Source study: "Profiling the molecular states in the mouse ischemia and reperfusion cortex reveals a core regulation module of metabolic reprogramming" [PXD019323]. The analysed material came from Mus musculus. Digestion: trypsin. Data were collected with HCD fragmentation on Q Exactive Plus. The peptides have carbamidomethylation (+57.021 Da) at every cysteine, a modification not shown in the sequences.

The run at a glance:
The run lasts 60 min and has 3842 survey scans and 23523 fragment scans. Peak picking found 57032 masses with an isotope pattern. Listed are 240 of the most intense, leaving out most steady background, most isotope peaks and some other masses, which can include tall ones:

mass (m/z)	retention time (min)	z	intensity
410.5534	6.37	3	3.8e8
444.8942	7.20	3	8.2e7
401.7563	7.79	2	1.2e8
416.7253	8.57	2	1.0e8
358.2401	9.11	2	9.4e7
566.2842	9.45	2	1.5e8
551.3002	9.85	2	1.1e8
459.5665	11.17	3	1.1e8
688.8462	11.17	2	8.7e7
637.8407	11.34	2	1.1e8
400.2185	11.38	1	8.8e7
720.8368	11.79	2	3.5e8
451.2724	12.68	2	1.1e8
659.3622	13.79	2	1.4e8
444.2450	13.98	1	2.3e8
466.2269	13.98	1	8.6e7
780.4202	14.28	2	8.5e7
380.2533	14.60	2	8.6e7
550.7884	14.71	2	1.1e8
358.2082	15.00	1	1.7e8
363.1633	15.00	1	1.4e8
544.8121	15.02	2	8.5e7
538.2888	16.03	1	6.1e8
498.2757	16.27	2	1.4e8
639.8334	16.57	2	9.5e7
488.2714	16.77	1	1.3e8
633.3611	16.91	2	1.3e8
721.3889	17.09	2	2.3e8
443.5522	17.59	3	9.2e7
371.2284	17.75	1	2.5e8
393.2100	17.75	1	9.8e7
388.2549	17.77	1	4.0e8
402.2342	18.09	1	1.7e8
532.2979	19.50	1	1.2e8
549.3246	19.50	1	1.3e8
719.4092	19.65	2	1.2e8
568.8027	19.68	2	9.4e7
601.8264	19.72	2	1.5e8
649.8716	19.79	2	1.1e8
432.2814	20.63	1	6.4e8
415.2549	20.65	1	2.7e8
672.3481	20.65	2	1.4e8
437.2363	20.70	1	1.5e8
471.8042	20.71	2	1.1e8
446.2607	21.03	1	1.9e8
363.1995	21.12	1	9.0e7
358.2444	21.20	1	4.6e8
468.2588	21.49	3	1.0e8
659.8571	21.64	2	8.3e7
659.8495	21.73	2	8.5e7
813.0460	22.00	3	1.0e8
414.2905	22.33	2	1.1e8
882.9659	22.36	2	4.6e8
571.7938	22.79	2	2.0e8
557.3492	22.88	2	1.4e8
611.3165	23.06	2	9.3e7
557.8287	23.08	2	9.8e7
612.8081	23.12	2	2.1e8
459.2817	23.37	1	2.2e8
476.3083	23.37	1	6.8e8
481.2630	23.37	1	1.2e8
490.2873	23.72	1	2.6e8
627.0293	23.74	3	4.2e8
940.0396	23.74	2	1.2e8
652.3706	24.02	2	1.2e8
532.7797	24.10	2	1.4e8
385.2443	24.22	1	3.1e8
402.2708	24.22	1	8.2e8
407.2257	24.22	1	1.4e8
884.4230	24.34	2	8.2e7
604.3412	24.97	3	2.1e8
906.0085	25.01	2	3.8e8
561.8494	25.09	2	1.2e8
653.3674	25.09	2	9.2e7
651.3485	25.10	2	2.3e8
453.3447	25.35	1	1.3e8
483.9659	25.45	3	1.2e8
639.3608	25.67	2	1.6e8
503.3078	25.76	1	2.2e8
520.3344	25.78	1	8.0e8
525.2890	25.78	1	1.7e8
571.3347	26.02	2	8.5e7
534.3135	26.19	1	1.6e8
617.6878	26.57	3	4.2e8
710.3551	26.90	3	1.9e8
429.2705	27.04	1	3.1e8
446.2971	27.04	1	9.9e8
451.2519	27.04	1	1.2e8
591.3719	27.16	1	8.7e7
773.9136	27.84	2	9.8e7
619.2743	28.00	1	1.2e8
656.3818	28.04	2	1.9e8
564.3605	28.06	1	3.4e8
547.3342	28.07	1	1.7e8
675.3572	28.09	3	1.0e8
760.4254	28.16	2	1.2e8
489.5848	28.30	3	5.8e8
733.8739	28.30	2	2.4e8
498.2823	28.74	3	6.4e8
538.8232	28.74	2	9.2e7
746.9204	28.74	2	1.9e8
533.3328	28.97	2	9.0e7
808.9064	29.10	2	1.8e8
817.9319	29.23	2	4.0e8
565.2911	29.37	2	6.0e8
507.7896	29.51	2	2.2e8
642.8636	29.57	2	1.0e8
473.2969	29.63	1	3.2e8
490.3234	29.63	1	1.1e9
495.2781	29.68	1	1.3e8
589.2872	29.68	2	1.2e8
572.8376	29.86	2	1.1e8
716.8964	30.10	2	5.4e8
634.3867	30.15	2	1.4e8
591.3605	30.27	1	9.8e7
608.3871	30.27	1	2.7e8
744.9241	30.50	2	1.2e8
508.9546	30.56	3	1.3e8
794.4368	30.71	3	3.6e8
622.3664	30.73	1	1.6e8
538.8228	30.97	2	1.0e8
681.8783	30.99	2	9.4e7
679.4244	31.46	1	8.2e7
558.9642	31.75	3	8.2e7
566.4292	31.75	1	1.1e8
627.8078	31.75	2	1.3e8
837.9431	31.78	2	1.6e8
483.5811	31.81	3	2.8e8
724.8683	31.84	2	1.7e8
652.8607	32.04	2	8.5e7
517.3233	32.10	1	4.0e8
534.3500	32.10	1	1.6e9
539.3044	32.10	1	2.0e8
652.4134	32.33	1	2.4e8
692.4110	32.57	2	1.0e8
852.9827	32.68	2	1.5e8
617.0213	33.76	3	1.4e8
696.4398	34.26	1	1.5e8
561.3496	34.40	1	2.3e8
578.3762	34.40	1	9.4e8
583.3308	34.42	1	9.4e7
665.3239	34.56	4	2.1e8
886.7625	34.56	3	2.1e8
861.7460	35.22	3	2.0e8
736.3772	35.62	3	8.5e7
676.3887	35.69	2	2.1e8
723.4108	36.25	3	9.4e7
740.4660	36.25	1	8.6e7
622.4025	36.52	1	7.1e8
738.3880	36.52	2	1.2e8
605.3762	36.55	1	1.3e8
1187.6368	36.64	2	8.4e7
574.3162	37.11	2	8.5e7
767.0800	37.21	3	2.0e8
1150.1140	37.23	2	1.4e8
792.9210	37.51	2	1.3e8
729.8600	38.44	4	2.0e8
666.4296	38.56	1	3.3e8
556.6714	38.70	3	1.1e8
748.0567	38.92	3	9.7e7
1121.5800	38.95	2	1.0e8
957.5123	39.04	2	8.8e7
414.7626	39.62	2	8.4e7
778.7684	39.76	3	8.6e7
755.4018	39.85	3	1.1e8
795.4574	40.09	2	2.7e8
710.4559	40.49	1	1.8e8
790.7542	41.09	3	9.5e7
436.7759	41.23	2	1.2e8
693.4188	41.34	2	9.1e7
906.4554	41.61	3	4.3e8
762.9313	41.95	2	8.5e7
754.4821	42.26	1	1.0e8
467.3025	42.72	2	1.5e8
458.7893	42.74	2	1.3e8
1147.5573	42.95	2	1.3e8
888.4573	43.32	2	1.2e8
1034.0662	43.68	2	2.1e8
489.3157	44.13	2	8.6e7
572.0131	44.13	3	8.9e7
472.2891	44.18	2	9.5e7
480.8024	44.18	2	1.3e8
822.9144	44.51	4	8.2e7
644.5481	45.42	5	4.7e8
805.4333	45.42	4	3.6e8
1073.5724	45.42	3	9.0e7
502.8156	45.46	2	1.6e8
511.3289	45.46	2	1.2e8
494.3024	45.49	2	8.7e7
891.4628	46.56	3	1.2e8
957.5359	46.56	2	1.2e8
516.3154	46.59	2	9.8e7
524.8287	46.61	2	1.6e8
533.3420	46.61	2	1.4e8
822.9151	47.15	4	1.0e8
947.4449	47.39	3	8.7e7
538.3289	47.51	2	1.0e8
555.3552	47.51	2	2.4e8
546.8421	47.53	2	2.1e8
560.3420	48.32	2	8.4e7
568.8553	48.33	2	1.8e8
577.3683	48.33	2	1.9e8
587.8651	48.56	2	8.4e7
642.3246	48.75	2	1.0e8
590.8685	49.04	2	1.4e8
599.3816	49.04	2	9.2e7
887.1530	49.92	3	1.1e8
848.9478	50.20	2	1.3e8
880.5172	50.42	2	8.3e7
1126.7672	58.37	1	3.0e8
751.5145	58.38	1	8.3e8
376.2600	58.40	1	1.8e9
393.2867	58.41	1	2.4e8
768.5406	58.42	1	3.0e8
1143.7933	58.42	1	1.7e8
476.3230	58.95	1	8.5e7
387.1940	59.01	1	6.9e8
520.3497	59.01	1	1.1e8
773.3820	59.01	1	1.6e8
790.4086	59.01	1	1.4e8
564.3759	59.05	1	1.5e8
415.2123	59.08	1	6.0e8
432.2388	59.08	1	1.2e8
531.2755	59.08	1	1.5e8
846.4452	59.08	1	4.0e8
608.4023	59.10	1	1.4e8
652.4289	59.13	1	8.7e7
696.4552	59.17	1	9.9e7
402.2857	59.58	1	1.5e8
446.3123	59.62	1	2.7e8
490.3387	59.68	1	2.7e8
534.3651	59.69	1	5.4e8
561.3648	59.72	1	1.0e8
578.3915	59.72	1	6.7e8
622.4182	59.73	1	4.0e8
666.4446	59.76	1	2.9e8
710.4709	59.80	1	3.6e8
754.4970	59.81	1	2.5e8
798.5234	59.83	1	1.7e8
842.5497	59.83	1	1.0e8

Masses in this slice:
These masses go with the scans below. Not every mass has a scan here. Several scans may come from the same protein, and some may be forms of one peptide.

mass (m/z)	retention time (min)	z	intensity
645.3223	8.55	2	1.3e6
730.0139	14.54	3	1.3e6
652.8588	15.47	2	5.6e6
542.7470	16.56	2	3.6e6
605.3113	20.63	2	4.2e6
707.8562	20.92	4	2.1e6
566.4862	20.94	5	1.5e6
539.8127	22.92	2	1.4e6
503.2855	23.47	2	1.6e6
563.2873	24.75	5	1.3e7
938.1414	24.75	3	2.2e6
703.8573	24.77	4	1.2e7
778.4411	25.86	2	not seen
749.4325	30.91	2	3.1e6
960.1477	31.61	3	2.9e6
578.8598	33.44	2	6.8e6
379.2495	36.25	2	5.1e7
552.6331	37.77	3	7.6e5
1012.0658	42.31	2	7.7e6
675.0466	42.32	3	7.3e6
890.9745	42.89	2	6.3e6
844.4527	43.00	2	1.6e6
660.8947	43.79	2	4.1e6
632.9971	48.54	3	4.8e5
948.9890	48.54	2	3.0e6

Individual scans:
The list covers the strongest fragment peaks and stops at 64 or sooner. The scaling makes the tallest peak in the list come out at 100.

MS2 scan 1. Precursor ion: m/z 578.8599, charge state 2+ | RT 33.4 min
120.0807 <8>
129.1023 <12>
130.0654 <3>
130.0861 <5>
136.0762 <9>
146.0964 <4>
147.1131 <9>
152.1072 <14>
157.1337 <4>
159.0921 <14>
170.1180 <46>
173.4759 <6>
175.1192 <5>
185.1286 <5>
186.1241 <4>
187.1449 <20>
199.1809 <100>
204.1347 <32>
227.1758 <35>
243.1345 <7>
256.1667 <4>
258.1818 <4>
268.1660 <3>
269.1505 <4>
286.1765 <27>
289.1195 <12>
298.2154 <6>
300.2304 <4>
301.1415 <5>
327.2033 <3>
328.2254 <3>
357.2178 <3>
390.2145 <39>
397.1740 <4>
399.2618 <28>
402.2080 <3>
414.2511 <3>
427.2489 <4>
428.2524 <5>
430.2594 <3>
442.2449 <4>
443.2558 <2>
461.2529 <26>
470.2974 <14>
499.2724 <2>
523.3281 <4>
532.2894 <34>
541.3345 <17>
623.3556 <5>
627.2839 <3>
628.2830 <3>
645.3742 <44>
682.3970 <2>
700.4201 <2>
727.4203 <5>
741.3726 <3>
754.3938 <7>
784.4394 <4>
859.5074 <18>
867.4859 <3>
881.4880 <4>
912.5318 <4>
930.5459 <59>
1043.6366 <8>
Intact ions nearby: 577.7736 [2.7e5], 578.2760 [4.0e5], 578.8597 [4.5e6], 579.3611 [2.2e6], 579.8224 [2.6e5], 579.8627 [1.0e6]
Interpreted peaks: y1 147.1131 | y2 204.1347 | y3 390.2145 | y4 461.2529 | y5 532.2894 | y6 645.3742 | y7 859.5074 | y7^2 430.2594 | y8 930.5459 | y9 1043.6366 | b2 227.1758 | b3 298.2154 | y1-H2O 129.1023 | y1-NH3 130.0861 | y2-H2O 186.1241 | a2 199.1809 | int IA-CO 157.1337 | int IA 185.1286 | int LAA 256.1667 | int AK(+86.04)-CO 258.1818 | int AK(+86.04) 286.1765 | int K(+86.04)L-CO 300.2304 | int K(+86.04)L 328.2254 | int IAK(+86.04) 399.2618 | int LAAW 442.2449 | int AK(+86.04)LA 470.2974 | immonium W 159.0921
Proposed sequence: IIAK(+86.04)LAAWGK - fairly high
Protein: V-type proton ATPase subunit H (Atp6v1h, Q8BVE3)

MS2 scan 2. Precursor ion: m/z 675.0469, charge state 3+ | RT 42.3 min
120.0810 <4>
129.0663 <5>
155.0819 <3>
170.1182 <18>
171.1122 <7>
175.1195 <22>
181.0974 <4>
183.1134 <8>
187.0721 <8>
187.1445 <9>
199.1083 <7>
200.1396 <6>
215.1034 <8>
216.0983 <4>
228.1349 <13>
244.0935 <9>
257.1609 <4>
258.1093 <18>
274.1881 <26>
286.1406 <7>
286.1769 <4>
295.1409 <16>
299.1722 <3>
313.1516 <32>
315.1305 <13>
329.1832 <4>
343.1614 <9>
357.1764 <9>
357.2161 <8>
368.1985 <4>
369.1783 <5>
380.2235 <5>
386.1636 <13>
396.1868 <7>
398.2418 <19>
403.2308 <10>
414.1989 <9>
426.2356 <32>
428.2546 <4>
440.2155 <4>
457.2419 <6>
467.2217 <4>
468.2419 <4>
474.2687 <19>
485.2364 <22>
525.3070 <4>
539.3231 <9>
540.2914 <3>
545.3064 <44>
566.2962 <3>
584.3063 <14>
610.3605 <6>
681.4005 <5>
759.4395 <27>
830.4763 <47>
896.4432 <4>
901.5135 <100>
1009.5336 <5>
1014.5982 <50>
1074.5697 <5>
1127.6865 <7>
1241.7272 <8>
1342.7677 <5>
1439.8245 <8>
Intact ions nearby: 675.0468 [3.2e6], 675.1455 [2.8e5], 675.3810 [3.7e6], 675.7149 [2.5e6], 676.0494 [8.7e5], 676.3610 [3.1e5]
Interpreted peaks: y1 175.1195 | y2 274.1881 | y3 403.2308 | y4 474.2687 | y5 545.3064 | y6 759.4395 | y6^2 380.2235 | y7 830.4763 | y8 901.5135 | y9 1014.5982 | y10 1127.6865 | y11 1241.7272 | y12 1342.7677 | y13 1439.8245 | b2 129.0663 | b3 228.1349 | b4 343.1614 | b5 414.1989 | b6 485.2364 | b7 584.3063 | b10 896.4432 | b11 1009.5336 | y2-NH3 257.1609 | y4-NH3 457.2419 | b5-H2O 396.1868 | b6-H2O 467.2217 | b7-H2O 566.2962 | a3 200.1396 | int AV 171.1122 | int PT-H2O 181.0974 | int DA 187.0721 | int PT 199.1083 | int VD 215.1034 | int TN 216.0983 | int DAA 258.1093 | int AVD 286.1406 | int AK(+86.04) 286.1769 | int PTN-H2O 295.1409 | int PTN 313.1516 | int TNI 329.1832 | int AVDA 357.1764 | int AAK(+86.04) 357.2161 | int PTNI 426.2356 | int AAK(+86.04)A 428.2546 | int PTNII 539.3231 | int PTNIIA 610.3605
Proposed sequence: GAVDAAVPTNIIAAK(+86.04)AAEVR - fairly high
Protein: V-type proton ATPase subunit H (Atp6v1h, Q8BVE3)

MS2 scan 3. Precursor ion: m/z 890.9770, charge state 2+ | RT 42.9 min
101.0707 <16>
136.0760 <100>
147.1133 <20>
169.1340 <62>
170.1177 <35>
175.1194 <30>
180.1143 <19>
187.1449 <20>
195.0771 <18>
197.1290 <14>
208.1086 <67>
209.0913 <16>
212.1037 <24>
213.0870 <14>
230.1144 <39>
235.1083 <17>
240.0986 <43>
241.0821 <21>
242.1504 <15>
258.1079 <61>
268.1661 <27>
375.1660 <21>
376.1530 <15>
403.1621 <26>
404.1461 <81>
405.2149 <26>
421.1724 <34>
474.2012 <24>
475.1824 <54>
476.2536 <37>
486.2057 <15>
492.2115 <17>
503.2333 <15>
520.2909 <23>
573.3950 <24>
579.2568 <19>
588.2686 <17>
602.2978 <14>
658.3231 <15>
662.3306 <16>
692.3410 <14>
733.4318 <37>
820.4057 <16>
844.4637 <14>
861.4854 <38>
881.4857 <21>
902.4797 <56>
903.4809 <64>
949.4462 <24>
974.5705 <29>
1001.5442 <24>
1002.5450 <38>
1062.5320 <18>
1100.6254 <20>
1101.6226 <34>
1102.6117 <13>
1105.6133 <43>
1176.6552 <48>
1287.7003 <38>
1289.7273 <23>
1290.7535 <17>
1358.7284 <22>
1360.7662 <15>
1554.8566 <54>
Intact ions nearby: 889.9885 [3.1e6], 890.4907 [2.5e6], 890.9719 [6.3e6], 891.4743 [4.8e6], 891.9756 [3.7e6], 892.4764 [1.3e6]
Interpreted peaks: y1 147.1133 | y4 573.3950 | y5 733.4318 | y6 861.4854 | y7 974.5705 | y8 1105.6133 | y9 1176.6552 | y10 1289.7273 | y11 1360.7662 | b2 258.1079 | b3 421.1724 | b4 492.2115 | y6-NH3 844.4637 | b2-H2O 240.0986 | b2-NH3 241.0821 | b3-H2O 403.1621 | b3-NH3 404.1461 | b4-H2O 474.2012 | b4-NH3 475.1824 | b5-NH3 588.2686 | b6-H2O 658.3231 | a1 101.0707 | a2 230.1144 | int YA 235.1083 | int IQ 242.1504 | int QCK(+86.04)V 602.2978 | immonium Y 136.0760
Proposed sequence: QEYALAMIQCK(+86.04)VLK - medium; QEYALAMIQCKVLK(+86.04) - very low
Protein: V-type proton ATPase subunit H (Atp6v1h, Q8BVE3)

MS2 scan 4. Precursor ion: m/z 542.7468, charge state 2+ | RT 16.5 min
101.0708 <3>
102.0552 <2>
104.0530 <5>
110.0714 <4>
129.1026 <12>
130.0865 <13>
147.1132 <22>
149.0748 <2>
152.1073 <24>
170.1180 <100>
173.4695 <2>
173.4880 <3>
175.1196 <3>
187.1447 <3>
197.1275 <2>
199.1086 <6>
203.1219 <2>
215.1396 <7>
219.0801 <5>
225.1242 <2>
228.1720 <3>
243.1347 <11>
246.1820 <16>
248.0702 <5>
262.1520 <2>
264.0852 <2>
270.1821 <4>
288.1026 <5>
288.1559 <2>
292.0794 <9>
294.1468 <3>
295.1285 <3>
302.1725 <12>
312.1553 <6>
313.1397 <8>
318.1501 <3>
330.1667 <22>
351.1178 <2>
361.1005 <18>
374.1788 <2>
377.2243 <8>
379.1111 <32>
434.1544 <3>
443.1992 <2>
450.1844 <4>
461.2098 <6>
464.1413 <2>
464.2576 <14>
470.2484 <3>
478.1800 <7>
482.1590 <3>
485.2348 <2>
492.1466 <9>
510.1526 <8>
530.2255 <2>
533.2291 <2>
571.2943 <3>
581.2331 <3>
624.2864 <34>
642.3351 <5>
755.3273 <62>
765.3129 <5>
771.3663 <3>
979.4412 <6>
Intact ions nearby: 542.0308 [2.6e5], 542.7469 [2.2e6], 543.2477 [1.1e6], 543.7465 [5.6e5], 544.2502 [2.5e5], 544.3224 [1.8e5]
Interpreted peaks: y1 147.1132 | y2 246.1820 | y3 377.2243 | y4 464.2576 | y5 624.2864 | y6 755.3273 | y7^2 485.2348 | b2 330.1667 | b3 461.2098 | y1-H2O 129.1026 | y1-NH3 130.0865 | y2-H2O 228.1720 | b2-H2O 312.1553 | b2-NH3 313.1397 | b3-H2O 443.1992 | a2 302.1725 | int SMV 318.1501 | int MCS-H2O 361.1005 | int MCS 379.1111 | int CSMV 478.1800 | int MCSM 510.1526 | immonium M 104.0530
Proposed sequence: DK(+86.04)MCSMVK - fairly high
Protein: Small ribosomal subunit protein eS1 (Rps3a, P97351)

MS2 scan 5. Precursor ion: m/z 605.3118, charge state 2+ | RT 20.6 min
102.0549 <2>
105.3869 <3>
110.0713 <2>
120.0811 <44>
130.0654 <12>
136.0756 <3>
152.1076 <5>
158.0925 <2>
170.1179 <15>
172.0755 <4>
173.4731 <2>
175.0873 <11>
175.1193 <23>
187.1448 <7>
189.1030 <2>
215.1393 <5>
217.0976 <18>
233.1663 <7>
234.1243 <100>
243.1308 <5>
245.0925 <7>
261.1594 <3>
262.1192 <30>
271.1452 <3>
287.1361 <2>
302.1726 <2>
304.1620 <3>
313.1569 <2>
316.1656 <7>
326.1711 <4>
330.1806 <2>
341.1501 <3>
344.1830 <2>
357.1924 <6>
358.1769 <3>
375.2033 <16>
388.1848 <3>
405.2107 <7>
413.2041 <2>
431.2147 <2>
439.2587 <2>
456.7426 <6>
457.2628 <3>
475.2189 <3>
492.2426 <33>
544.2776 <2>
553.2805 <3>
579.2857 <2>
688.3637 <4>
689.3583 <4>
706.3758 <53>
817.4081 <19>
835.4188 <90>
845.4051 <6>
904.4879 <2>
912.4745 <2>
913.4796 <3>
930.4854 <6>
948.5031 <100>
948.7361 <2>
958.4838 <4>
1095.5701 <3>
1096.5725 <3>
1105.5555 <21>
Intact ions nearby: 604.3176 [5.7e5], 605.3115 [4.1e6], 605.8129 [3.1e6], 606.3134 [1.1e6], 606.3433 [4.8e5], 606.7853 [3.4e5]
Interpreted peaks: y1 175.1193 | y2 304.1620 | y3 405.2107 | y4 492.2426 | y5 706.3758 | y6 835.4188 | y7 948.5031 | y8 1095.5701 | b2 262.1192 | b3 375.2033 | y1-NH3 158.0925 | y2-NH3 287.1361 | y3-NH3 388.1848 | y4-NH3 475.2189 | y5-H2O 688.3637 | y6-H2O 817.4081 | y7-H2O 930.4854 | b2-NH3 245.0925 | b3-H2O 357.1924 | b3-NH3 358.1769 | a2 234.1243 | int FL-CO 233.1663 | int FL 261.1594 | int K(+86.04)S 302.1726 | int EK(+86.04)-H2O 326.1711 | int EK(+86.04) 344.1830 | int EK(+86.04)S-H2O 413.2041 | int EK(+86.04)S 431.2147 | immonium E 102.0549 | immonium F 120.0811 | y8 M+1 1096.5725
Proposed sequence: NFLEK(+86.04)STER - fairly high
Protein: V-type proton ATPase subunit H (Atp6v1h, Q8BVE3)

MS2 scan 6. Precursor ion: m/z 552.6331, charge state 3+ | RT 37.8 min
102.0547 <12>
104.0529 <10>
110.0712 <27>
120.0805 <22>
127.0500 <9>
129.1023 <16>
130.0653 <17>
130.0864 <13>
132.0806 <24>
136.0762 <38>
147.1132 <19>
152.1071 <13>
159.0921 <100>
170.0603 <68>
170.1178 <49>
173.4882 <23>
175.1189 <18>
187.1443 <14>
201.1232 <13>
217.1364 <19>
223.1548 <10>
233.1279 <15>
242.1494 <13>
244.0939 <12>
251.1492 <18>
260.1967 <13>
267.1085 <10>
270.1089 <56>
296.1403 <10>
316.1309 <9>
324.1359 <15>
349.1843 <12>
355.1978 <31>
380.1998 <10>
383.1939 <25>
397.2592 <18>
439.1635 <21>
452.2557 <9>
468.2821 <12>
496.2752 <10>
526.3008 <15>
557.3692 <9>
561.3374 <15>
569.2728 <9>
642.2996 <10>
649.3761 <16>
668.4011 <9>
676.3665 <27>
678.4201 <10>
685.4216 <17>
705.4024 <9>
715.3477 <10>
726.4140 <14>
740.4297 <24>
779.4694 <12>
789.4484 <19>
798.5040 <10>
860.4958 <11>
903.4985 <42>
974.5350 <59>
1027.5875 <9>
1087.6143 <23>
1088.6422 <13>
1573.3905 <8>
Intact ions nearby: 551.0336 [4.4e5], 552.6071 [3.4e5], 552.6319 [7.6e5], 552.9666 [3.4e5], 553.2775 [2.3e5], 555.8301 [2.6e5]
Interpreted peaks: y1 147.1132 | y2 260.1967 | y3 397.2592 | y4 526.3008 | y5 740.4297 | y6 903.4985 | y6^2 452.2557 | y7 974.5350 | y8 1087.6143 | b5 569.2728 | y1-H2O 129.1023 | y1-NH3 130.0864 | int PGD 270.1089 | int PGDI 383.1939 | int PGDIL 496.2752 | immonium E 102.0547 | immonium H 110.0712 | immonium Y 136.0762 | immonium W 159.0921
Proposed sequence: WPGDILAYK(+86.04)EHLK - fairly high
Protein: ATP-binding cassette sub-family F member 2 (Abcf2, Q99LE6)

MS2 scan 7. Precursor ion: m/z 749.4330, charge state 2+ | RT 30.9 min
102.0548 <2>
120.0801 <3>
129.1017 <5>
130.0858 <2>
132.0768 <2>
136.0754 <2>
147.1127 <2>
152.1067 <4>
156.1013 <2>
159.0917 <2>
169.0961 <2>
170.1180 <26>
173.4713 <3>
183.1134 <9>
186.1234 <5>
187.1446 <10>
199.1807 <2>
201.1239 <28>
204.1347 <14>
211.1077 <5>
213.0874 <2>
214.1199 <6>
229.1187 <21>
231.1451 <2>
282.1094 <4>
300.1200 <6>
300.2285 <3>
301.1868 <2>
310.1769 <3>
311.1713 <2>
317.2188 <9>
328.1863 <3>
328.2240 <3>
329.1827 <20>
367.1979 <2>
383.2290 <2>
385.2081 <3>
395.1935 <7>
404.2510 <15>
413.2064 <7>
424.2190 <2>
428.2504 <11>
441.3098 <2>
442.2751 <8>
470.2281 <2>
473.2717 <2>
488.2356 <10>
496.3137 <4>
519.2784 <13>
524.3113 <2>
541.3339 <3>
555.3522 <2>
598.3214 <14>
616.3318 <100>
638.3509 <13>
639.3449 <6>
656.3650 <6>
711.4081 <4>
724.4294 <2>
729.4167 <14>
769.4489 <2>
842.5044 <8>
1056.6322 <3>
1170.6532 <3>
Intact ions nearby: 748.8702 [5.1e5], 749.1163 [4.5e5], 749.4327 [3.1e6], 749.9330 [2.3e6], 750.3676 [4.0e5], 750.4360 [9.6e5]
Interpreted peaks: y1 147.1127 | y2 204.1347 | y3 317.2188 | y4 404.2510 | y5 519.2784 | y6 616.3318 | y7 729.4167 | y8 842.5044 | y9 1056.6322 | b2 229.1187 | b3 328.1863 | b5 656.3650 | b6 769.4489 | y1-H2O 129.1017 | y1-NH3 130.0858 | y2-H2O 186.1234 | y6-H2O 598.3214 | y7-H2O 711.4081 | b2-H2O 211.1077 | b3-H2O 310.1769 | b4-H2O 424.2190 | b5-H2O 638.3509 | a1 102.0548 | a2 201.1239 | int PD 213.0874 | int VN 214.1199 | int PDS-H2O 282.1094 | int PDS 300.1200 | int K(+86.04)L-CO 300.2285 | int NK(+86.04)-CO 301.1868 | int K(+86.04)L 328.2240 | int NK(+86.04) 329.1827 | int IPDS 413.2064 | int VNK(+86.04) 428.2504 | int K(+86.04)LI 441.3098 | int PDSIG 470.2281 | int VNK(+86.04)L 541.3339 | int NK(+86.04)LI 555.3522
Proposed sequence: EVVNK(+86.04)LIPDSIGK - fairly high
Protein: Small ribosomal subunit protein eS1 (Rps3a, P97351)

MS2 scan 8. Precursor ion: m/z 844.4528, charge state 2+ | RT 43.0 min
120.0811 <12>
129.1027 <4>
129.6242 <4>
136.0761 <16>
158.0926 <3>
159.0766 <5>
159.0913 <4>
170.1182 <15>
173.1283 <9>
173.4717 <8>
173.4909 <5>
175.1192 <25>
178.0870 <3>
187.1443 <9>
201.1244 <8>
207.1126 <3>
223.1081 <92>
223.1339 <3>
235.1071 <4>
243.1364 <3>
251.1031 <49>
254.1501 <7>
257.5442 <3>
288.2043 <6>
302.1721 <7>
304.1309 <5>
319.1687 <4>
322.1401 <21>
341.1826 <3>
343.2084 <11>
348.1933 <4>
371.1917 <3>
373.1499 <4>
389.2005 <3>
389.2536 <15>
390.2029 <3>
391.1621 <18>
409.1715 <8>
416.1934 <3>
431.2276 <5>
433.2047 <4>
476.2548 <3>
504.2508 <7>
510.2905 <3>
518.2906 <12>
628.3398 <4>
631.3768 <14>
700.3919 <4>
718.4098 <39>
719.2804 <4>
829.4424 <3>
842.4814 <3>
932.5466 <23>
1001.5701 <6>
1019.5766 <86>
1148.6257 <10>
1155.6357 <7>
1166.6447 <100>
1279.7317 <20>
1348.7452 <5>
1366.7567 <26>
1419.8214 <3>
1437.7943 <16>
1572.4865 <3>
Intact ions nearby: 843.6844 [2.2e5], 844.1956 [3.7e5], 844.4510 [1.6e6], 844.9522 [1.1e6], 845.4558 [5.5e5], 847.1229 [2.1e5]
Interpreted peaks: y1 175.1192 | y2 288.2043 | y3 389.2536 | y4 518.2906 | y5 631.3768 | y6 718.4098 | y7 932.5466 | y8 1019.5766 | y8^2 510.2905 | y9 1166.6447 | y10 1279.7317 | y11 1366.7567 | y12 1437.7943 | b2 251.1031 | b3 322.1401 | b4 409.1715 | y1-NH3 158.0926 | y6-H2O 700.3919 | y8-H2O 1001.5701 | y9-H2O 1148.6257 | y11-H2O 1348.7452 | b3-H2O 304.1309 | b4-H2O 391.1621 | b5-H2O 504.2508 | a2 223.1081 | int AS 159.0766 | int SL-CO 173.1283 | int SL 201.1244 | int YA-CO 207.1126 | int YA 235.1071 | int IE 243.1364 | int SK(+86.04) 302.1721 | int SLF 348.1933 | int SK(+86.04)S-H2O 371.1917 | int SK(+86.04)S 389.2005 | immonium F 120.0811 | immonium Y 136.0761
Proposed sequence: SYASLFSK(+86.04)SIETLR - fairly high
Protein: SUMO-activating enzyme subunit 2 (Uba2, Q9Z1F9)

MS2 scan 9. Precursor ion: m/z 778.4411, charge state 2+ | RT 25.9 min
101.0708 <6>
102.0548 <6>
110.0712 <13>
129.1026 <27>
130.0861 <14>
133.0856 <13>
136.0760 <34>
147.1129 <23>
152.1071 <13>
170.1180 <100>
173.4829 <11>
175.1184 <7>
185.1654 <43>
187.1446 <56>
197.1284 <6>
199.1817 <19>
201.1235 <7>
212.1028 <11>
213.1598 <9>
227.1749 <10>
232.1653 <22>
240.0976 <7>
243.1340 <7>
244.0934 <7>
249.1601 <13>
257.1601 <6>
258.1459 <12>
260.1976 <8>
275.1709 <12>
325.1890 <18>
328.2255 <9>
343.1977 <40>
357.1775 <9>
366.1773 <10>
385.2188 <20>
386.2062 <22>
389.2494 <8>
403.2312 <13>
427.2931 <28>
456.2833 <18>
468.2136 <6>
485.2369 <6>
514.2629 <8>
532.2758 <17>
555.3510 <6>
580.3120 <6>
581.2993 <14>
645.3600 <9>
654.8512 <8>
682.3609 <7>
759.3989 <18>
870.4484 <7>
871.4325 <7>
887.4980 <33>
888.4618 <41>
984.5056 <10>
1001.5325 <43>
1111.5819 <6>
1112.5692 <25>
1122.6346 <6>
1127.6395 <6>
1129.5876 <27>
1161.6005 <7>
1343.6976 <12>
Interpreted peaks: y1 147.1129 | y2 275.1709 | y3 403.2312 | y4 532.2758 | y5 645.3600 | y6 759.3989 | y8 1001.5325 | y9 1129.5876 | b2 213.1598 | b3 427.2931 | b4 555.3510 | y1-H2O 129.1026 | y1-NH3 130.0861 | y2-H2O 257.1601 | y2-NH3 258.1459 | y3-H2O 385.2188 | y3-NH3 386.2062 | y4-H2O 514.2629 | y8-NH3 984.5056 | y9-H2O 1111.5819 | y9-NH3 1112.5692 | a2 185.1654 | int LEN 357.1775 | int LK(+86.04)Q 456.2833 | int QLEN 485.2369 | immonium Q 101.0708 | immonium E 102.0548
Proposed sequence: VLK(+86.04)QLENLEQQK - fairly high
Protein: V-type proton ATPase subunit H (Atp6v1h, Q8BVE3)

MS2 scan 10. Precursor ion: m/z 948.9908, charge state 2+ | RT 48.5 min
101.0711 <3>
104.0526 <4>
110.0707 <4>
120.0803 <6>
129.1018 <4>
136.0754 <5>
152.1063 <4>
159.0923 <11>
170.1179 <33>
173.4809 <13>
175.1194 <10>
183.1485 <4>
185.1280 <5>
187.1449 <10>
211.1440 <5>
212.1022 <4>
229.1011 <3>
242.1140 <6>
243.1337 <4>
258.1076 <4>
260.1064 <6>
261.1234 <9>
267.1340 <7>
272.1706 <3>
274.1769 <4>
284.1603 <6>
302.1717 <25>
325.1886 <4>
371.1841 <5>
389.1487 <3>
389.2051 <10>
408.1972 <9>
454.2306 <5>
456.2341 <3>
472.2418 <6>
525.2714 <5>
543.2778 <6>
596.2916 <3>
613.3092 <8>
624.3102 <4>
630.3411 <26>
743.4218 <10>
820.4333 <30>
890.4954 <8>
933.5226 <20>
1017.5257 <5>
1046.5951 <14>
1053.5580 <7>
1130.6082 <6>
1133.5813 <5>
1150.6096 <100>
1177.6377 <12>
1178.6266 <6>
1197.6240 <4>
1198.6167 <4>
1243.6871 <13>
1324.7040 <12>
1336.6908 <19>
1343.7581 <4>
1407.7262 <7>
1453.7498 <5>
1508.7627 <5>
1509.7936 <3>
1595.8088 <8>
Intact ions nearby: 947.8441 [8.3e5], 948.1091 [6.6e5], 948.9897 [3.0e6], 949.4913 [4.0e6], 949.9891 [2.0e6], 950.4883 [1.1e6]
Interpreted peaks: y1 175.1194 | y5 630.3411 | y6 743.4218 | y7 890.4954 | y8 1053.5580 | y9 1150.6096 | y10 1336.6908 | y11 1407.7262 | y12 1508.7627 | y13 1595.8088 | b2 302.1717 | b3 389.2051 | y5-NH3 613.3092 | y9-NH3 1133.5813 | b2-H2O 284.1603 | b4-H2O 472.2418 | b5-H2O 543.2778 | a2 274.1769 | int LP-CO 183.1485 | int LP 211.1440 | int PM 229.1011 | int PY 261.1234 | immonium M 104.0526 | immonium F 120.0803 | immonium Y 136.0754 | immonium W 159.0923
Proposed sequence: SK(+86.04)STAWPYFLPMLNR - fairly high
Protein: V-type proton ATPase subunit H (Atp6v1h, Q8BVE3)

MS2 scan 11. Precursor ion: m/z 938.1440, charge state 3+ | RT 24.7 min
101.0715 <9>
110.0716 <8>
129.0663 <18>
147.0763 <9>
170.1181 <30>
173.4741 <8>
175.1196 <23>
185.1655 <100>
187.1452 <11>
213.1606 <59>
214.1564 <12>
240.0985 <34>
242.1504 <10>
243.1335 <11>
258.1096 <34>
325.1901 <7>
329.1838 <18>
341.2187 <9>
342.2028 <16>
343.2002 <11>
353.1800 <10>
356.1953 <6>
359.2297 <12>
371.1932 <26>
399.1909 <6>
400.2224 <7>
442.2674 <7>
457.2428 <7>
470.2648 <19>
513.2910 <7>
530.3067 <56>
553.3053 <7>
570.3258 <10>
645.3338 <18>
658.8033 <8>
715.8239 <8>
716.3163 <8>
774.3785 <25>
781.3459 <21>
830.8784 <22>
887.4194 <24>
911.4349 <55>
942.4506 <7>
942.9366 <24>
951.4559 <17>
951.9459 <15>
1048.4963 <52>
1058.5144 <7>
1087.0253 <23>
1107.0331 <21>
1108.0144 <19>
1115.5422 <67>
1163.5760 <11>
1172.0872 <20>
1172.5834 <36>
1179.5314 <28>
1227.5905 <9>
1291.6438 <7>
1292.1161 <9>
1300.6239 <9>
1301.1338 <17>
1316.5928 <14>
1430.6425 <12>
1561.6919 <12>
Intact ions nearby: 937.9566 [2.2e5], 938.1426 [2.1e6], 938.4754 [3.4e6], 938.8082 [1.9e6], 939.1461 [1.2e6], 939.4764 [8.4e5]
Interpreted peaks: y1 175.1196 | y4 530.3067 | y5 645.3338 | y6 774.3785 | y7 911.4349 | y8 1048.4963 | y9 1179.5314 | y10 1316.5928 | y10^2 658.8033 | y11 1430.6425 | y11^2 715.8239 | y12 1561.6919 | y12^2 781.3459 | y13^2 830.8784 | y14^2 887.4194 | y15^2 951.4559 | y16^2 1058.5144 | y17^2 1087.0253 | y18^2 1115.5422 | y19^2 1172.0872 | y21^2 1300.6239 | b2 213.1606 | b3 342.2028 | b4 470.2648 | y15-H2O^2 942.4506 | y15-NH3^2 942.9366 | y18-NH3^2 1107.0331 | y19-NH3^2 1163.5760 | y20-NH3^2 1227.5905 | y21-H2O^2 1291.6438 | y21-NH3^2 1292.1161 | a2 185.1655 | a4 442.2674 | int QL-CO 214.1564 | int EQ-H2O 240.0985 | int QL 242.1504 | int IE 243.1335 | int EQ 258.1096 | int GGK(+86.04) 329.1838 | int QLV 341.2187 | int K(+86.04)Q 343.2002 | int QQV 356.1953 | int IEQ 371.1932 | int GK(+86.04)Q 400.2224 | int GGK(+86.04)Q 457.2428 | immonium Q 101.0715 | immonium H 110.0716 | y19^2 M+1 1172.5834 | y21^2 M+1 1301.1338
Proposed sequence: VIEQLGGK(+86.04)QLVMNHMHHEDQQVR - fairly high
Protein: V-type proton ATPase subunit H (Atp6v1h, Q8BVE3)

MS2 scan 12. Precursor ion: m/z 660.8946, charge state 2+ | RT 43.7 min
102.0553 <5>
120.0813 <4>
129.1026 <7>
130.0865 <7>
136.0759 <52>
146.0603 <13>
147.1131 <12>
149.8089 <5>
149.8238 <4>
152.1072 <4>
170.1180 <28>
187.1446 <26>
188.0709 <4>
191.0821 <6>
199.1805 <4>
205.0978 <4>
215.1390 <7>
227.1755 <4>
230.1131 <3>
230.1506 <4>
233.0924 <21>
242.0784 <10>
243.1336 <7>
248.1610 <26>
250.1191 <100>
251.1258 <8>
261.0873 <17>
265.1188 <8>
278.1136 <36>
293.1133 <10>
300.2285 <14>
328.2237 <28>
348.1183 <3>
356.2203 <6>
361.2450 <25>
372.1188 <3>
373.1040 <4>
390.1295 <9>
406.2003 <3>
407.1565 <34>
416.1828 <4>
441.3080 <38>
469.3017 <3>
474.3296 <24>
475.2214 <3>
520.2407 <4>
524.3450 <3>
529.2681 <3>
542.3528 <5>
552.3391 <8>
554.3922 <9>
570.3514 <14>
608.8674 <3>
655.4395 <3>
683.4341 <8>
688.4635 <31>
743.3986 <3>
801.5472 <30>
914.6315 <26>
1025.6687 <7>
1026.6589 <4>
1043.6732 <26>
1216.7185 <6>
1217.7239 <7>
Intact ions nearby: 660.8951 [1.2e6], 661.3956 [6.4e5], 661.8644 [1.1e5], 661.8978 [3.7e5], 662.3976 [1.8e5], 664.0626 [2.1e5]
Interpreted peaks: y1 147.1131 | y2 248.1610 | y3 361.2450 | y4 474.3296 | y5 688.4635 | y6 801.5472 | y7 914.6315 | y8 1043.6732 | b2 278.1136 | b3 407.1565 | b4 520.2407 | y1-H2O 129.1026 | y1-NH3 130.0865 | y2-H2O 230.1506 | y8-H2O 1025.6687 | b2-NH3 261.0873 | b3-NH3 390.1295 | a2 250.1191 | int LT-CO 187.1446 | int LL-CO 199.1805 | int LT 215.1390 | int LL 227.1755 | int EL 243.1336 | int YE-CO 265.1188 | int YE 293.1133 | int LK(+86.04)-CO 300.2285 | int LK(+86.04) 328.2237 | int ELL 356.2203 | int YEL 406.2003 | int LLK(+86.04) 441.3080 | int K(+86.04)ILT 542.3528 | int LLK(+86.04)I 554.3922 | int ELLK(+86.04) 570.3514 | immonium E 102.0553 | immonium Y 136.0759
Proposed sequence: NYELLK(+86.04)ILTK - fairly high
Protein: V-type proton ATPase subunit H (Atp6v1h, Q8BVE3)

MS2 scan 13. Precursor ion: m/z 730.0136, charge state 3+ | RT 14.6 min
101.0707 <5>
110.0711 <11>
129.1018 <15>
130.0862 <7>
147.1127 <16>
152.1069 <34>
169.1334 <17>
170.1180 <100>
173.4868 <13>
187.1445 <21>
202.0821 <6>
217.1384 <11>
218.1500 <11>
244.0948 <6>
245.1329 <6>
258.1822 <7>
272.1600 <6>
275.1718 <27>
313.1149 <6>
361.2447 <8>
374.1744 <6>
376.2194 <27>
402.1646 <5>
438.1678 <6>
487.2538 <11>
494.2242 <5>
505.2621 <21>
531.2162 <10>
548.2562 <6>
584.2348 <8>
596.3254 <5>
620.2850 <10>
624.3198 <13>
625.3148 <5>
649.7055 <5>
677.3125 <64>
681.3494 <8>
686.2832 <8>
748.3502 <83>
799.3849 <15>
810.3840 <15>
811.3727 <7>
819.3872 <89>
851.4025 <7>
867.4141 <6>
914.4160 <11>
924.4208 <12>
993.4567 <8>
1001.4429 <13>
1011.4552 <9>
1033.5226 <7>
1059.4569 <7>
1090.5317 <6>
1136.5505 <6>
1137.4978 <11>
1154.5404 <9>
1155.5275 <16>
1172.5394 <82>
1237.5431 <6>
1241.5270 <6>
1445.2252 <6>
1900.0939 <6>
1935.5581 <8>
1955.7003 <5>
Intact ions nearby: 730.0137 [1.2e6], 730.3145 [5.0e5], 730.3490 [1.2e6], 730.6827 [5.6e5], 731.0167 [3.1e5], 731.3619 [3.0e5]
Interpreted peaks: y1 147.1127 | y2 218.1500 | y3 275.1718 | y4 376.2194 | y5 505.2621 | y6 620.2850 | y7 677.3125 | y8 748.3502 | y9 819.3872 | y10 1033.5226 | y11 1090.5317 | y18^2 851.4025 | b2 245.1329 | b3 374.1744 | b4 487.2538 | b5 624.3198 | b6 681.3494 | b7 810.3840 | b8 867.4141 | b9 924.4208 | b10 1011.4552 | b12 1155.5275 | y1-H2O 129.1018 | y1-NH3 130.0862 | b10-H2O 993.4567 | b12-H2O 1137.4978 | a2 217.1384 | a5 596.3254 | int GGS 202.0821 | int GEG 244.0948 | int GK(+86.04) 272.1600 | immonium H 110.0711
Proposed sequence: LMELHGEGGSSGK(+86.04)AAGDETGAK - fairly high
Protein: Small ribosomal subunit protein eS1 (Rps3a, P97351)

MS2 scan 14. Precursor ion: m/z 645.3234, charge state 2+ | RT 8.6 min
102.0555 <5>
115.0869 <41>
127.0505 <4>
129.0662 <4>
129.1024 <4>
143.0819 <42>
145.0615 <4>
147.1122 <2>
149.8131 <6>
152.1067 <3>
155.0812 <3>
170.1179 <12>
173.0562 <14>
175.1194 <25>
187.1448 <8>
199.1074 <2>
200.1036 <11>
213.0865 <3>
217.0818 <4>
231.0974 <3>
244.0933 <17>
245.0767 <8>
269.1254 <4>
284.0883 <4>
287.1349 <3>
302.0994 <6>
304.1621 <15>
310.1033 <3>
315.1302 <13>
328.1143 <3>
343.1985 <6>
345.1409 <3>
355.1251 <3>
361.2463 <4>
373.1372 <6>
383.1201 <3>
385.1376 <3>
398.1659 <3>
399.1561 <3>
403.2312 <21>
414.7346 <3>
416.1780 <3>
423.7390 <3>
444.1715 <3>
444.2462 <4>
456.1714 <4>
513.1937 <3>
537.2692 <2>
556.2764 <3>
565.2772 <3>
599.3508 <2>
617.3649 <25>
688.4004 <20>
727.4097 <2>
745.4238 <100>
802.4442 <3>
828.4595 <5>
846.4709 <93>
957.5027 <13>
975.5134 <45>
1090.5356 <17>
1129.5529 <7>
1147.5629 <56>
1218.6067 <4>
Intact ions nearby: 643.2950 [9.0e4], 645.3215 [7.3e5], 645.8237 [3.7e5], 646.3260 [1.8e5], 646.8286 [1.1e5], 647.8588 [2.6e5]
Interpreted peaks: y1 175.1194 | y2 304.1621 | y3 403.2312 | y4 617.3649 | y5 688.4004 | y6 745.4238 | y7 846.4709 | y7^2 423.7390 | y8 975.5134 | y9 1090.5356 | y10 1147.5629 | y11 1218.6067 | b2 143.0819 | b3 200.1036 | b4 315.1302 | b5 444.1715 | y2-NH3 287.1349 | y4-H2O 599.3508 | y6-H2O 727.4097 | y7-H2O 828.4595 | y7-H2O^2 414.7346 | y8-H2O 957.5027 | y10-H2O 1129.5529 | y10-H2O^2 565.2772 | a2 115.0869 | a5 416.1780 | int AG 129.0662 | int GD-CO 145.0615 | int GD 173.0562 | int ET-H2O 213.0865 | int DE-CO 217.0818 | int ET 231.0974 | int AGD 244.0933 | int DE 245.0767 | int GDE-H2O 284.0883 | int GDE 302.0994 | int GAK(+86.04) 343.1985 | int AGDE 373.1372 | int TGAK(+86.04) 444.2462 | immonium E 102.0555
Proposed sequence: AAGDETGAK(+86.04)VER - fairly high
Protein: Small ribosomal subunit protein eS1 (Rps3a, P97351)

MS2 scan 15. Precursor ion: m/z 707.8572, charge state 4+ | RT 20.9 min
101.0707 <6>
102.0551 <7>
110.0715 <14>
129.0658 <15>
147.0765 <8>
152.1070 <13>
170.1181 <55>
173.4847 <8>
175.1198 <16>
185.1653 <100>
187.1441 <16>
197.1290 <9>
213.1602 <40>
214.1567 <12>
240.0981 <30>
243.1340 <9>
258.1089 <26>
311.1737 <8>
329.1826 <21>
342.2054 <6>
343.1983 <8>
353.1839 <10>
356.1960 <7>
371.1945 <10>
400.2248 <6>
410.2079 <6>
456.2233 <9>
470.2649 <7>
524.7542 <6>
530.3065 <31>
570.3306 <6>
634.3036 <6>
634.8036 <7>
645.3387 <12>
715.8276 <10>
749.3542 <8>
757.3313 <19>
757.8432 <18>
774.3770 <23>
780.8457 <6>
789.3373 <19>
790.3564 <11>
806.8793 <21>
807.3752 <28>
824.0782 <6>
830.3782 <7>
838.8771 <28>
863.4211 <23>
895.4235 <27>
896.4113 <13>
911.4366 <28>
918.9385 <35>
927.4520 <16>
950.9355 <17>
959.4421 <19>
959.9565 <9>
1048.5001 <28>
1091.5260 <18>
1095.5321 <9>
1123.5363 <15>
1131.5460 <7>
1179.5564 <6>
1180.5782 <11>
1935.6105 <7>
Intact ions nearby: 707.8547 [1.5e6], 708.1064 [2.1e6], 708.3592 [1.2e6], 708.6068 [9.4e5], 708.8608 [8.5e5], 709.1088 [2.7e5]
Against scan 11, the neutral mass is about 15.99 Da heavier. Shared peaks include that scan's y1, y4, y5, y6, y7, y8, y9 and y11^2. Moved by the same mass, divided by the ion's charge: that scan's y12^2 to 789.3373, y13^2 to 838.8771, y14^2 to 895.4235, y15^2 to 959.4421, y18^2 to 1123.5363.
Interpreted peaks: y1 175.1198 | y4 530.3065 | y5 645.3387 | y6 774.3770 | y7 911.4366 | y7^2 456.2233 | y8 1048.5001 | y8^2 524.7542 | y9 1179.5564 | y11^2 715.8276 | y12^2 789.3373 | y13^2 838.8771 | y14^2 895.4235 | y15^2 959.4421 | y18^2 1123.5363 | y18^3 749.3542 | b2 213.1602 | b3 342.2054 | b4 470.2649 | y13-CH4SO^2 806.8793 | y13-NH3^2 830.3782 | y14-CH4SO^2 863.4211 | y15-CH4SO^2 927.4520 | y15-NH3^2 950.9355 | a2 185.1653 | int EQ-H2O 240.0981 | int IE 243.1340 | int EQ 258.1089 | int GGK(+86.04) 329.1826 | int K(+86.04)Q 343.1983 | int IEQ-H2O 353.1839 | int QQV 356.1960 | int IEQ 371.1945 | immonium Q 101.0707 | immonium E 102.0551 | immonium H 110.0715 | y13-CH4SO^2 M+1 807.3752
Proposed sequence: VIEQLGGK(+86.04)QLVM(+15.99)NHMHHEDQQVR - fairly high
Protein: V-type proton ATPase subunit H (Atp6v1h, Q8BVE3)

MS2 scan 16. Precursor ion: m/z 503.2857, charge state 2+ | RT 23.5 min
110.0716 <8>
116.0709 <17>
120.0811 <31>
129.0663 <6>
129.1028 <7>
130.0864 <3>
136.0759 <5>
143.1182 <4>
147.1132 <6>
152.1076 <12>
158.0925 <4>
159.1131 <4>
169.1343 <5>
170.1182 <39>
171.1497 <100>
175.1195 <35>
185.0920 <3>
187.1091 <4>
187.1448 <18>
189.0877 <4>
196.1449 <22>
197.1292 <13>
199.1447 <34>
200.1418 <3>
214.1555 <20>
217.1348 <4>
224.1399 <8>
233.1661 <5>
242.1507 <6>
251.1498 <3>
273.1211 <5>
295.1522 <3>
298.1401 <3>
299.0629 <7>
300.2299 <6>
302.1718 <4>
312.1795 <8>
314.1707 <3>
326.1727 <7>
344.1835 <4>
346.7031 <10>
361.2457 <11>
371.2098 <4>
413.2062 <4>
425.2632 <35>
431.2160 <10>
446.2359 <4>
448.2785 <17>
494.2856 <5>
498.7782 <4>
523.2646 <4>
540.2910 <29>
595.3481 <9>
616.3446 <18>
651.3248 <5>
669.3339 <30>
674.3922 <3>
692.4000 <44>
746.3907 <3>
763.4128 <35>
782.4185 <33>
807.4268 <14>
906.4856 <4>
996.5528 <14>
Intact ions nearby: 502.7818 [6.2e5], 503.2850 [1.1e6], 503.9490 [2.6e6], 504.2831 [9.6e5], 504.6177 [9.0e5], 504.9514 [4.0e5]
Interpreted peaks: y1 147.1132 | y2 361.2457 | y3 448.2785 | y4 595.3481 | y5 692.4000 | y5^2 346.7031 | y6 807.4268 | b2 199.1447 | b3 314.1707 | y1-H2O 129.1028 | y1-NH3 130.0864 | y5-H2O 674.3922 | a2 171.1497 | prec-H2O^2 494.2856 | immonium F 120.0811
Proposed sequence: VVDPFSK(+86.04)K - fairly high
Protein: Small ribosomal subunit protein eS1 (Rps3a, P97351)

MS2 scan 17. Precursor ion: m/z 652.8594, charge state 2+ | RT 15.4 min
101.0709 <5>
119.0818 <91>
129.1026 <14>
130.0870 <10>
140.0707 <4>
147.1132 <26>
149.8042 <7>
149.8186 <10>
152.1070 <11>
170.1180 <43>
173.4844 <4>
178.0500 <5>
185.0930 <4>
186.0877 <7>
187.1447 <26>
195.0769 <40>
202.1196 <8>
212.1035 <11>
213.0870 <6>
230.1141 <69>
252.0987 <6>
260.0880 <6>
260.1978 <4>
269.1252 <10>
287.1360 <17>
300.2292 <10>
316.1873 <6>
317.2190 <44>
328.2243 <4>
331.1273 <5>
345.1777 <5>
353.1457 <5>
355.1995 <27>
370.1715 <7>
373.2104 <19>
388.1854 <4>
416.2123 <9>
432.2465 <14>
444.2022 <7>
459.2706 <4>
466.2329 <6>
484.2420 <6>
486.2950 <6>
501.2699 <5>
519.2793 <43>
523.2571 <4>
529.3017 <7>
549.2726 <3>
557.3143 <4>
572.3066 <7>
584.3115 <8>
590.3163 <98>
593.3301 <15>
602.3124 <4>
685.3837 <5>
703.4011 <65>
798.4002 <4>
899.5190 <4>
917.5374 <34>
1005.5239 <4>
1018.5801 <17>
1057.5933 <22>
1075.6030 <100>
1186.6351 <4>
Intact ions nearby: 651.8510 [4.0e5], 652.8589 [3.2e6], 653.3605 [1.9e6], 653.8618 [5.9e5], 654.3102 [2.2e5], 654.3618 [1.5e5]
Interpreted peaks: y1 147.1132 | y2 260.1978 | y3 317.2190 | y4 432.2465 | y5 519.2793 | y6 590.3163 | y7 703.4011 | y8 917.5374 | y8^2 459.2706 | y9 1018.5801 | y10 1075.6030 | b2 230.1141 | b3 287.1360 | b4 388.1854 | b5 602.3124 | y1-H2O 129.1026 | y1-NH3 130.0870 | y5-H2O 501.2699 | y6-H2O 572.3066 | y7-H2O 685.3837 | y8-H2O 899.5190 | y10-H2O 1057.5933 | y10-H2O^2 529.3017 | y11-NH3 1186.6351 | y11-H2O^2 593.3301 | b2-H2O 212.1035 | b2-NH3 213.0870 | b3-H2O 269.1252 | b4-H2O 370.1715 | b5-H2O 584.3115 | a2 202.1196 | int QG 186.0877 | int SDG 260.0880 | int K(+86.04)I-CO 300.2292 | int TK(+86.04) 316.1873 | int K(+86.04)I 328.2243 | int ASDG 331.1273 | int GTK(+86.04)-H2O 355.1995 | int GTK(+86.04) 373.2104 | int GTK(+86.04)I 486.2950 | immonium Q 101.0709
Proposed sequence: TQGTK(+86.04)IASDGLK - fairly high
Protein: Small ribosomal subunit protein eS1 (Rps3a, P97351)

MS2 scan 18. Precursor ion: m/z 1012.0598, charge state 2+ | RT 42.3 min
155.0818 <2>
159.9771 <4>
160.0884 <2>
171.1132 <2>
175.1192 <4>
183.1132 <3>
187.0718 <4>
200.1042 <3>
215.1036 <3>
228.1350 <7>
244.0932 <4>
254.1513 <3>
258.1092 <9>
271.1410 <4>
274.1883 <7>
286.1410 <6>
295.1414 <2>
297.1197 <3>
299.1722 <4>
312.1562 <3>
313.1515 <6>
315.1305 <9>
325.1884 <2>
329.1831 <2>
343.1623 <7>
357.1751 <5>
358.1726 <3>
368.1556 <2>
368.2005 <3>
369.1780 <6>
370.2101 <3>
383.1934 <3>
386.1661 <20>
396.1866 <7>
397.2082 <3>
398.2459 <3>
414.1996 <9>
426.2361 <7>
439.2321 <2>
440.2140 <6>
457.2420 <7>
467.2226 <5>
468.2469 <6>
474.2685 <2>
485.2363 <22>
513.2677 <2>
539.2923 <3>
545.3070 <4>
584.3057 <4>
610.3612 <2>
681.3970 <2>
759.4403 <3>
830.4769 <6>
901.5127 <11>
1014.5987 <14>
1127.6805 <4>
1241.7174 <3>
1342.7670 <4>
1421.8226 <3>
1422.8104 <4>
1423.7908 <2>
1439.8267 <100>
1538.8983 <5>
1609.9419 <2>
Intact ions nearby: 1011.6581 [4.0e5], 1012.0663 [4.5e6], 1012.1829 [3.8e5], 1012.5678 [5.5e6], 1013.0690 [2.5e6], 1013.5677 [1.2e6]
Same neutral mass as scan 2, in a different charge state and at about the same time. Shared peaks include that scan's y6, y7, y8, y9, y10, y11, y12 and y13.
Interpreted peaks: y1 175.1192 | y2 274.1883 | y4 474.2685 | y5 545.3070 | y6 759.4403 | y7 830.4769 | y8 901.5127 | y9 1014.5987 | y10 1127.6805 | y11 1241.7174 | y12 1342.7670 | y13 1439.8267 | y14 1538.8983 | y15 1609.9419 | b3 228.1350 | b4 343.1623 | b5 414.1996 | b6 485.2363 | b7 584.3057 | y4-NH3 457.2420 | y13-H2O 1421.8226 | y13-NH3 1422.8104 | b5-H2O 396.1866 | b6-H2O 467.2226 | int AV 171.1132 | int DA 187.0718 | int VD 215.1036 | int DAA 258.1092 | int AVD 286.1410 | int PTN-H2O 295.1414 | int PTN 313.1515 | int TNI 329.1831 | int AVDA 357.1751 | int PTNI 426.2361 | int PTNIIA 610.3612
Proposed sequence: GAVDAAVPTNIIAAK(+86.04)AAEVR - fairly high
Protein: V-type proton ATPase subunit H (Atp6v1h, Q8BVE3)

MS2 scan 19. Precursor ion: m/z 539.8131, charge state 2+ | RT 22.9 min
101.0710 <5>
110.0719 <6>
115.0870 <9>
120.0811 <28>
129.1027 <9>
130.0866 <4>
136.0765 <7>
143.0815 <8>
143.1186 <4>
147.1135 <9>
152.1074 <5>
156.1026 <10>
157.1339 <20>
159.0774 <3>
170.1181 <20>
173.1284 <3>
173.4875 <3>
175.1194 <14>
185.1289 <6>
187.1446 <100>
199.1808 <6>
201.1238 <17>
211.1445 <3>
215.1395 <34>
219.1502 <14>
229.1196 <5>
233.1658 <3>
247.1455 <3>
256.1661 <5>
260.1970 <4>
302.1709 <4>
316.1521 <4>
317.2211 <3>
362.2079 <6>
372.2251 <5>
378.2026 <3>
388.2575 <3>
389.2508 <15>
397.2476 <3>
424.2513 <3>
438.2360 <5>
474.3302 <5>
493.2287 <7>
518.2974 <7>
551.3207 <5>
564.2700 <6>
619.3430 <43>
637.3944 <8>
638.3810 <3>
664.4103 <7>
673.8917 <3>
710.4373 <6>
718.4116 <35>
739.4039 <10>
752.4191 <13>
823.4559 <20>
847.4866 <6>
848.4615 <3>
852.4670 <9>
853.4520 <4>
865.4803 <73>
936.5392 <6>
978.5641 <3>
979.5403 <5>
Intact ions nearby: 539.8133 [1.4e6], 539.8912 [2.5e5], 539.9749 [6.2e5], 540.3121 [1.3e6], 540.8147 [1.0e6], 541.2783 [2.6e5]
Interpreted peaks: y1 147.1135 | y2 260.1970 | y3 474.3302 | y4 637.3944 | y5 752.4191 | y6 823.4559 | y7 936.5392 | b2 143.0815 | b3 256.1661 | y1-H2O 129.1027 | y1-NH3 130.0866 | a2 115.0870 | immonium Y 136.0765
Proposed sequence: AALADYK(+86.04)LK - low
Protein: Iron-sulfur cluster assembly enzyme ISCU (Iscu, Q9D7P6), if the peptide is right

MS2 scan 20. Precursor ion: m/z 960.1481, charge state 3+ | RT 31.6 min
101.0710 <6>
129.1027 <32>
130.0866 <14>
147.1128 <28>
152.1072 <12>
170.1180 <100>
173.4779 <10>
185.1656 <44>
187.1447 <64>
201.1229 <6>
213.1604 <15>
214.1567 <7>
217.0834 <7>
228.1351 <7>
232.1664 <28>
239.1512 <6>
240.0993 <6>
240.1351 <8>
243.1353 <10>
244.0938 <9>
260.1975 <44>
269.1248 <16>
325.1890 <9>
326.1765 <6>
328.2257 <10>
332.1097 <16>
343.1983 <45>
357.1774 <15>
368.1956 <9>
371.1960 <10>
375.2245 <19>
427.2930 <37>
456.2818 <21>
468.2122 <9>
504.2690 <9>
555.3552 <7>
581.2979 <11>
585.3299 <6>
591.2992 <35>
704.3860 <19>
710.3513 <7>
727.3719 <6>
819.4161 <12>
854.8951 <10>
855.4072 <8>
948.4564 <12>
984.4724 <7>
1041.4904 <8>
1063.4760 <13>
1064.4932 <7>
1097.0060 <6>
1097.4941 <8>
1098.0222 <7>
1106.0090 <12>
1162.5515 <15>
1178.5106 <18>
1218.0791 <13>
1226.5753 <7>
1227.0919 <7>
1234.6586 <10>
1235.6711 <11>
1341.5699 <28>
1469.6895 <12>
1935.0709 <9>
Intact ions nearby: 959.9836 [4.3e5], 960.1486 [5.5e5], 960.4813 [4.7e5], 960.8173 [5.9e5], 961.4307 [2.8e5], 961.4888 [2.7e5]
Against scan 9, this peptide measures about 1322.55 Da heavier. The peaks in common include that scan's b2, b3, b4 and y1.
Interpreted peaks: y1 147.1128 | y2 260.1975 | y3 375.2245 | y4 504.2690 | y5 591.2992 | y6 704.3860 | y7 819.4161 | y8 948.4564 | y9 1063.4760 | y10 1178.5106 | y11 1341.5699 | y12 1469.6895 | y16^2 984.4724 | y17^2 1041.4904 | y18^2 1106.0090 | y19^2 1162.5515 | y20^2 1226.5753 | b2 213.1604 | b3 427.2930 | b4 555.3552 | y1-H2O 129.1027 | y1-NH3 130.0866 | y14-NH3^2 854.8951 | y18-H2O^2 1097.0060 | y18-NH3^2 1097.4941 | y20-NH3^2 1218.0791 | a2 185.1656 | int IS 201.1229 | int SE 217.0834 | int NL 228.1351 | int LE 243.1353 | int EN 244.0938 | int LK(+86.04) 328.2257 | int SED 332.1097 | int K(+86.04)Q 343.1983 | int LEN 357.1774 | int QLE 371.1960 | int LK(+86.04)Q 456.2818 | int K(+86.04)QLE 585.3299 | immonium Q 101.0710
Proposed sequence: VLK(+86.04)QLENLEQQKYDDEDISEDIK - fairly high
Protein: V-type proton ATPase subunit H (Atp6v1h, Q8BVE3)

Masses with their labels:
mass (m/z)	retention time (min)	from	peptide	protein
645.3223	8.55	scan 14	AAGDETGAK(+86.04)VER	Rps3a
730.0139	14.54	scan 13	LMELHGEGGSSGK(+86.04)AAGDETGAK	Rps3a
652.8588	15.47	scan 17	TQGTK(+86.04)IASDGLK	Rps3a
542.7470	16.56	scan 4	DK(+86.04)MCSMVK	Rps3a
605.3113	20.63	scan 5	NFLEK(+86.04)STER	Atp6v1h
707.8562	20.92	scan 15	VIEQLGGK(+86.04)QLVM(+15.99)NHMHHEDQQVR	Atp6v1h
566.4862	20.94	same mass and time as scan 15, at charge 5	VIEQLGGK(+86.04)QLVM(+15.99)NHMHHEDQQVR	Atp6v1h
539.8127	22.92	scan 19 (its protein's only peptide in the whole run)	AALADYK(+86.04)LK (only a guess)	Iscu, if the peptide is right (rests on one peptide)
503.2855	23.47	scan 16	VVDPFSK(+86.04)K	Rps3a
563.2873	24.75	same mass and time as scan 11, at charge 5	VIEQLGGK(+86.04)QLVMNHMHHEDQQVR	Atp6v1h
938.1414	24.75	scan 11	VIEQLGGK(+86.04)QLVMNHMHHEDQQVR	Atp6v1h
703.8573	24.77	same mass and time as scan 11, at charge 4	VIEQLGGK(+86.04)QLVMNHMHHEDQQVR	Atp6v1h
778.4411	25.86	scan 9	VLK(+86.04)QLENLEQQK	Atp6v1h
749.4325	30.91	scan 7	EVVNK(+86.04)LIPDSIGK	Rps3a
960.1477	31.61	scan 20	VLK(+86.04)QLENLEQQKYDDEDISEDIK	Atp6v1h
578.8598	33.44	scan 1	IIAK(+86.04)LAAWGK	Atp6v1h
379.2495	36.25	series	probably an ethoxylated polymer, one of a series with steps of C2H4O	-
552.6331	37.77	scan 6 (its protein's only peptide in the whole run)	WPGDILAYK(+86.04)EHLK	Abcf2 (rests on one peptide)
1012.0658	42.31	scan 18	GAVDAAVPTNIIAAK(+86.04)AAEVR	Atp6v1h
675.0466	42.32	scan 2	GAVDAAVPTNIIAAK(+86.04)AAEVR	Atp6v1h
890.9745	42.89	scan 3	QEYALAMIQCK(+86.04)VLK (site uncertain)	Atp6v1h
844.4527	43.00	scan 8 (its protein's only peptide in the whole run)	SYASLFSK(+86.04)SIETLR	Uba2 (rests on one peptide)
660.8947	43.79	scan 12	NYELLK(+86.04)ILTK	Atp6v1h
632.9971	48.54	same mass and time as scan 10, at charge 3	SK(+86.04)STAWPYFLPMLNR	Atp6v1h
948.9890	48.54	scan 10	SK(+86.04)STAWPYFLPMLNR	Atp6v1h

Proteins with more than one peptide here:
- Scans 1, 2, 3, 5, 9, 10, 11, 12, 15, 18 and 20: 9 peptides of V-type proton ATPase subunit H (Atp6v1h, Q8BVE3). These scans cover residues 8-27, 118-132, 144-153, 291-299, 303-336, 387-396 and 427-449 of its 483 residues.
- Scans 4, 7, 13, 14, 16 and 17: 6 peptides of Small ribosomal subunit protein eS1 (Rps3a, P97351). These scans cover residues 21-28, 52-63, 108-115, 183-195 and 228-252 of its 264 residues.